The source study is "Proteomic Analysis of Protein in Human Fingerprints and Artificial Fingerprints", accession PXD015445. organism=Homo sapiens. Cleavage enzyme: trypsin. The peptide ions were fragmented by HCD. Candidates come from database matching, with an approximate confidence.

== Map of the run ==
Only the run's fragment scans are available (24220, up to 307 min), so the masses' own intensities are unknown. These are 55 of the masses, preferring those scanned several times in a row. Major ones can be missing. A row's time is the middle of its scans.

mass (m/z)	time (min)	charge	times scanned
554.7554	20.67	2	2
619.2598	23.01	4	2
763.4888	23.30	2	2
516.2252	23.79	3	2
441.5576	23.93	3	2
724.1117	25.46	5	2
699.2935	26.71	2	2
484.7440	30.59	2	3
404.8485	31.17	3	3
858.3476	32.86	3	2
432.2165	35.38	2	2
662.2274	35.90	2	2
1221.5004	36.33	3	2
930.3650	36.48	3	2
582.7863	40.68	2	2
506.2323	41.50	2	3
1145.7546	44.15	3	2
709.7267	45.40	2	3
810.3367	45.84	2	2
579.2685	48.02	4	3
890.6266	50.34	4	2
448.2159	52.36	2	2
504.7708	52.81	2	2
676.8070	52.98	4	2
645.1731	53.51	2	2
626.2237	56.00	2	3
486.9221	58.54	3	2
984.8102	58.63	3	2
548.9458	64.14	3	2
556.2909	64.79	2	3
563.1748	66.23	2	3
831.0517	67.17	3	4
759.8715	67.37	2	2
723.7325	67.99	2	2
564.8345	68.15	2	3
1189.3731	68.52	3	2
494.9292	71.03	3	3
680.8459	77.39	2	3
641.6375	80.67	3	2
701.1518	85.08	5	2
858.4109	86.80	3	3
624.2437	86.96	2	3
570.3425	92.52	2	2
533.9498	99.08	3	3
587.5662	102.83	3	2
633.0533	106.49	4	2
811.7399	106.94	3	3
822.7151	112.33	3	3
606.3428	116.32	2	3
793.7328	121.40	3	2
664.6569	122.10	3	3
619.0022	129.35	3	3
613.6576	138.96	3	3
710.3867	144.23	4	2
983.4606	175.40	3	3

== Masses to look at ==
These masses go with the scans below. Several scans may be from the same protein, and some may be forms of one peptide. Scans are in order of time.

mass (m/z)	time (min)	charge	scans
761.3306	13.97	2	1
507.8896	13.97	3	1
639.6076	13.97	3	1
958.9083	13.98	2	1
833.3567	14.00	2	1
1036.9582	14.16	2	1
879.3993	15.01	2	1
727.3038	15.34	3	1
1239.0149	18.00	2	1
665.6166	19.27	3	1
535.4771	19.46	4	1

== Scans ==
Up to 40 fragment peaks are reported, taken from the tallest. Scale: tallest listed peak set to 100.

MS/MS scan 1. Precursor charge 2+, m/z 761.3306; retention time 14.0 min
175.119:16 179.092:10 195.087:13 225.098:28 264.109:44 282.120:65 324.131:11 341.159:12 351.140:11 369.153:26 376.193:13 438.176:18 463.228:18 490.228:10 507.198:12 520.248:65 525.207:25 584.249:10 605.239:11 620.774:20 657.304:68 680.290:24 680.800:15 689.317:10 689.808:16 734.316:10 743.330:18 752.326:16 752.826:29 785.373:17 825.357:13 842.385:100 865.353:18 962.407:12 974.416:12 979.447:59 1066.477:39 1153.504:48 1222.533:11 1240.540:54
Suggested sequence: SGHSSSHGQHGSGSGR (99%)
Labelled peaks: 842.39 [y9] | 657.30 [y7] | 282.12 [b3] | 520.25 [y6] | 979.45 [y10] | 1240.54 [y13] | 1153.50 [y12] | 264.11 [b3-H2O] | 1066.48 [y11] | 752.83 [parent-NH3 2+] | 225.10 [internal HS] | 369.15 [b4] | 525.21 [b6-H2O] | 680.29 [y14-H2O 2+] | 620.77 [y13 2+] | 463.23 [y5] | 438.18 [b5-H2O] | 865.35 [b9] | 785.37 [y8] | 752.33 [parent-H2O 2+] | 175.12 [y1] | 680.80 [y14-NH3 2+] | 376.19 [y4] | 195.09 [internal GH] | 825.36 [y9-NH3] | 341.16 [a4] | 962.41 [y10-NH3] | 351.14 [b4-H2O] | 1222.53 [y13-H2O] | 490.23 [y10 2+]

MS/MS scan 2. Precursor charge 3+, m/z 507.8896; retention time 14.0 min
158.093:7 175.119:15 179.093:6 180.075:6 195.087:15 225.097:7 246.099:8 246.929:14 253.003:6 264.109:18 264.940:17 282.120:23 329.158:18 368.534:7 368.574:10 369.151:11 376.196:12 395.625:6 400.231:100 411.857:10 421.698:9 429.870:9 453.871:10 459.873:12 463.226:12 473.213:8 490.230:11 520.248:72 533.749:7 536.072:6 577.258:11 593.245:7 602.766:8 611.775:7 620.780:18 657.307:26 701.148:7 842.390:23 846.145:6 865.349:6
Same neutral mass as scan 1, in a different charge state and at about the same time. The peaks in common include that scan's y1, y4, y5, y6, y7, y9, y10 2+ and y13 2+.
Suggested sequence: SGHSSSHGQHGSGSGR (99%)
Labelled peaks: 520.25 [y6] | 657.31 [y7] | 282.12 [b3] | 842.39 [y9] | 264.11 [b3-H2O] | 620.78 [y13 2+] | 329.16 [y7 2+] | 195.09 [internal GH] | 175.12 [y1] | 459.87 [y14 3+] | 376.20 [y4] | 463.23 [y5] | 577.26 [y12 2+] | 369.15 [b4] | 490.23 [y10 2+] | 421.70 [y9 2+] | 158.09 [y1-NH3] | 593.25 [b13-H2O 2+] | 225.10 [internal HS] | 611.78 [y13-H2O 2+] | 533.75 [y11 2+] | 865.35 [b9]

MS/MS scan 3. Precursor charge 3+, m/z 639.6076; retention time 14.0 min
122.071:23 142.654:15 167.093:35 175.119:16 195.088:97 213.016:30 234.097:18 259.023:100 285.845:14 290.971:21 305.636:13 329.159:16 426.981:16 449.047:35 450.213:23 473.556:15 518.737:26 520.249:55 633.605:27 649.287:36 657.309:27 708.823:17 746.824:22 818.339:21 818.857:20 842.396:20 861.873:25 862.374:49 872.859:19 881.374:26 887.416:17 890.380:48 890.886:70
Suggested sequence: HGSGSGHSSSH[+57.0215]GQHGSGSGR (40%)
Labelled peaks: 195.09 [b2] | 890.89 [y19 2+ M+1] | 520.25 [y6] | 862.37 [y18 2+ M+1] | 890.38 [y19 2+] | 649.29 [y13 2+] | 167.09 [a2] | 657.31 [y7] | 633.61 [parent-H2O 3+] | 881.37 [y19-H2O 2+] | 518.74 [y10 2+] | 861.87 [y18 2+] | 842.40 [y9] | 708.82 [y14-H2O 2+] | 175.12 [y1] | 329.16 [y7 2+]

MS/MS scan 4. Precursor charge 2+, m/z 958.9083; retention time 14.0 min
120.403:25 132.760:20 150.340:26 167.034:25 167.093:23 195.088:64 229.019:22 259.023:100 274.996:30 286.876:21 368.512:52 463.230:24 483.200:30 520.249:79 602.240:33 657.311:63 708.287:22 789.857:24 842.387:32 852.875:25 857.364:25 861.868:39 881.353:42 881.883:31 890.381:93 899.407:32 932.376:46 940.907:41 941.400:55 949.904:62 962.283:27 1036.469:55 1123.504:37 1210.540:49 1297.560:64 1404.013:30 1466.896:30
Against scan 2, this peptide measures about 395.16 Da heavier. The peaks in common include that scan's y5, y6, y7 and y9.
Suggested sequence: HGSGSGHSSSH[+57.0215]GQHGSGSGR (65%)
Labelled peaks: 890.38 [y19 2+] | 520.25 [y6] | 195.09 [b2] | 1297.56 [y13] | 657.31 [y7] | 949.90 [parent-H2O 2+] | 1036.47 [y10] | 1210.54 [y12] | 881.35 [b10] | 861.87 [y18 2+] | 1123.50 [y11] | 602.24 [b7-H2O] | 842.39 [y9] | 881.88 [y19-NH3 2+] | 483.20 [b6] | 852.88 [y18-H2O 2+] | 463.23 [y5] | 789.86 [y16 2+] | 167.09 [a2]

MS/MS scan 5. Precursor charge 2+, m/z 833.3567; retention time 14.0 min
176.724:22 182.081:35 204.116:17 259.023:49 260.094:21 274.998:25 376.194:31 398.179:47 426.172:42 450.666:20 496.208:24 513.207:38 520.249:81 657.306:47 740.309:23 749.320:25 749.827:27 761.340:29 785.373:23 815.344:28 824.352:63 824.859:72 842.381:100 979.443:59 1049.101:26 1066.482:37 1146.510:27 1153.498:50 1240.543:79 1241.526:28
Against scan 2, this peptide measures about 144.05 Da heavier. Recurring here: that scan's y4, y6, y7 and y9. Shifted by that mass: scan 2's b3 to 426.17 (b5 here), b4 to 513.21 (b6 here).
Suggested sequence: SGSGHSSSHGQHGSGSGR (99%)
Labelled peaks: 842.38 [y9] | 520.25 [y6] | 1240.54 [y13] | 824.86 [parent-NH3 2+] | 824.35 [parent-H2O 2+] | 979.44 [y10] | 1153.50 [y12] | 657.31 [y7] | 398.18 [a5] | 426.17 [b5] | 513.21 [b6] | 1066.48 [y11] | 376.19 [y4] | 761.34 [y16 2+] | 496.21 [b11-H2O 2+] | 785.37 [y8]

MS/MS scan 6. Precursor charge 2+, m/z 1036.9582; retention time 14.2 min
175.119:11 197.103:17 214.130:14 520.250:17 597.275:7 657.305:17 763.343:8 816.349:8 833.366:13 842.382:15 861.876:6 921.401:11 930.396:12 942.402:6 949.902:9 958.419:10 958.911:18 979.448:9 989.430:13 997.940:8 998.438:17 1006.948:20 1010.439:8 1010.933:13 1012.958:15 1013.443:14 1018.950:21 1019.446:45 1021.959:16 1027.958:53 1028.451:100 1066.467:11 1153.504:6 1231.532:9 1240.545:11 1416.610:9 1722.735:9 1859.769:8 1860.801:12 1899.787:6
Relative to scan 5, this peptide measures about 407.20 Da heavier. The peaks in common include scan 5's y6, y7, y9, y10, y11, y12 and y13. Shifted by that mass: scan 5's b5 to 833.37 (b9 here).
Suggested sequence: GRHGSGSGHSSSHGQHGSGSGR (99%)
Labelled peaks: 1028.45 [parent-NH3 2+] | 1027.96 [parent-H2O 2+] | 520.25 [y6] | 197.10 [b2-NH3] | 657.31 [y7] | 842.38 [y9] | 214.13 [b2] | 989.43 [b11-H2O] | 833.37 [b9] | 930.40 [y20 2+] | 1240.55 [y13] | 175.12 [y1] | 1066.47 [y11] | 921.40 [b20 2+] | 1416.61 [b15] | 979.45 [y10] | 1722.74 [y19] | 1231.53 [b13] | 949.90 [b21 2+] | 816.35 [b9-NH3] | 1859.77 [y20] | 861.88 [y19 2+] | 1153.50 [y12]

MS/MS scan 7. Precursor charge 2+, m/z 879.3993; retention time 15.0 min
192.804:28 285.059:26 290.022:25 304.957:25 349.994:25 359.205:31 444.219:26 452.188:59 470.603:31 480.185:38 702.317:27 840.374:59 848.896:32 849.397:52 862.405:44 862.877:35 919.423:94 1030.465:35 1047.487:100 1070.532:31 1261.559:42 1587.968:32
Suggested sequence: Q[+0.9840]SSGHGRQGSGSGQSPSR (50%); else QSSGHGRQ[+0.9840]GSGSGQSPSR (10%)
Labelled peaks (best match): 1047.49 [y11] | 919.42 [y10] | 862.41 [y9] | 480.19 [b5-H2O] | 1030.47 [y11-NH3] | 359.21 [y3]

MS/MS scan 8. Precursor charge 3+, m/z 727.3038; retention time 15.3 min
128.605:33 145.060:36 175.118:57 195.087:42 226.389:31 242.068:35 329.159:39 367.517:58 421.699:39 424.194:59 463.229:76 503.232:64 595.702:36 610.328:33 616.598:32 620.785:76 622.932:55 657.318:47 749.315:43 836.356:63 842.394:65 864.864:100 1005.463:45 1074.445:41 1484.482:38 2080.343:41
Suggested sequence: GEQHGSSSGSSSSYGQH[+57.0215]GSGSR (40%)
Labelled peaks: 864.86 [y18 2+] | 463.23 [y5] | 842.39 [y8] | 503.23 [y9 2+] | 836.36 [y17 2+] | 175.12 [y1] | 657.32 [y6] | 1005.46 [y9] | 749.32 [y15 2+] | 195.09 [internal HG] | 329.16 [y6 2+] | 421.70 [y8 2+]

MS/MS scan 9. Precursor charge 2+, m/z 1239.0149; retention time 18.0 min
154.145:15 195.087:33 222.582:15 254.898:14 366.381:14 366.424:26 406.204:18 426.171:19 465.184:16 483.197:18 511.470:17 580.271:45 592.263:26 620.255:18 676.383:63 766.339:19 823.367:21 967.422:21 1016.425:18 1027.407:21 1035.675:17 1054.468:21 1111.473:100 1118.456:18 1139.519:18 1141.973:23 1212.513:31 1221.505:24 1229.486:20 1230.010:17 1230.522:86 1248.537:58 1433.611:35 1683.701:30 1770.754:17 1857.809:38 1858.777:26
Suggested sequence: HGSGSGHSSSYGQHGSGSGWSSSSGR (99%)
Labelled peaks: 1111.47 [y12] | 1248.54 [y13] | 580.27 [y6] | 1433.61 [y15] | 195.09 [b2] | 1683.70 [y17] | 1141.97 [y24 2+] | 1054.47 [y11] | 967.42 [y10] | 1027.41 [b22-H2O 2+] | 823.37 [y8] | 1229.49 [b13] | 766.34 [y7] | 426.17 [b5] | 406.20 [y4] | 620.26 [b7] | 483.20 [b6] | 1230.01 [parent-H2O 2+] | 1770.75 [y18] | 465.18 [b6-H2O]

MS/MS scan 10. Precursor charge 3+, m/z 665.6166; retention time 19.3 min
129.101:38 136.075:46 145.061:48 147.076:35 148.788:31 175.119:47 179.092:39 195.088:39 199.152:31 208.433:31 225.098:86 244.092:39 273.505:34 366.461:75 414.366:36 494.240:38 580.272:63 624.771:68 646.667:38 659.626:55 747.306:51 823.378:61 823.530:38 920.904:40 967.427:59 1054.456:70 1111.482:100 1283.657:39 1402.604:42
Against scan 9, the neutral mass is about 482.19 Da lighter. The peaks in common include that scan's y6, y8, y10, y11 and y12. Moved by the same mass: scan 9's b13 to 747.31 (b7 here).
Suggested sequence: HSSSYGQHGSGSGWSSSSGR (90%)
Labelled peaks: 1111.48 [y12] | 225.10 [b2] | 1054.46 [y11] | 624.77 [y13 2+] | 580.27 [y6] | 823.38 [y8] | 967.43 [y10] | 747.31 [b7] | 145.06 [internal GS] | 175.12 [y1] | 136.08 [Y immonium] | 195.09 [internal HG]

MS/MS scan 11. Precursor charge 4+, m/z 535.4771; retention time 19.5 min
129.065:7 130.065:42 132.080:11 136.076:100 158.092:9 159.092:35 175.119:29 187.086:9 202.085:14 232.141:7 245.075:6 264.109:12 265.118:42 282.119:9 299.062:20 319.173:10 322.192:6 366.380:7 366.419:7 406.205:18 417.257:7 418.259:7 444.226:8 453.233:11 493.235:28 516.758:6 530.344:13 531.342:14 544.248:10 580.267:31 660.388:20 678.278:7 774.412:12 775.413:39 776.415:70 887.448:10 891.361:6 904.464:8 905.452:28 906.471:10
Relative to scan 10, this peptide measures about 144.05 Da heavier. Recurring here: that scan's y1 and y6. Shifted by that mass: scan 10's b7 to 891.36 (b9 here).
Suggested sequence: SGHSSSYGQHGSGSGWSSSSGR (90%)
Labelled peaks: 136.08 [Y immonium] | 159.09 [W immonium] | 580.27 [y6] | 175.12 [y1] | 493.24 [y5] | 406.21 [y4] | 264.11 [b3-H2O] | 319.17 [y3] | 158.09 [y1-NH3] | 282.12 [b3] | 678.28 [b15-H2O 2+] | 232.14 [y2] | 891.36 [b9]

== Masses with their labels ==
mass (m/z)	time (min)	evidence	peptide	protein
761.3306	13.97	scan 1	SGHSSSHGQHGSGSGR	HRNR
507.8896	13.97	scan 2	SGHSSSHGQHGSGSGR	HRNR
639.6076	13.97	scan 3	HGSGSGHSSSH[+57.0215]GQHGSGSGR (only a guess)	HRNR, if the peptide is right
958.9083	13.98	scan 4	HGSGSGHSSSH[+57.0215]GQHGSGSGR (uncertain)	HRNR, if the peptide is right
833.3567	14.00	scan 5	SGSGHSSSHGQHGSGSGR	HRNR
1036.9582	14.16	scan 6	GRHGSGSGHSSSHGQHGSGSGR	HRNR
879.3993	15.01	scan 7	Q[+0.9840]SSGHGRQGSGSGQSPSR (only a guess)	HRNR, if the peptide is right
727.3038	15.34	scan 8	GEQHGSSSGSSSSYGQH[+57.0215]GSGSR (only a guess)	HRNR, if the peptide is right
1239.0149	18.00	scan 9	HGSGSGHSSSYGQHGSGSGWSSSSGR	HRNR
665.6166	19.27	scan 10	HSSSYGQHGSGSGWSSSSGR	HRNR
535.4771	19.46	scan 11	SGHSSSYGQHGSGSGWSSSSGR	HRNR

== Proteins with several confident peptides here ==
- Scans 1, 2, 5, 6, 9, 10 and 11: 6 peptides of Hornerin (HRNR, Q86YZ3). These scans cover residues 1365-1390 and 2186-2207 of its 2850 residues. Scans 3, 4, 7 and 8 may belong here too.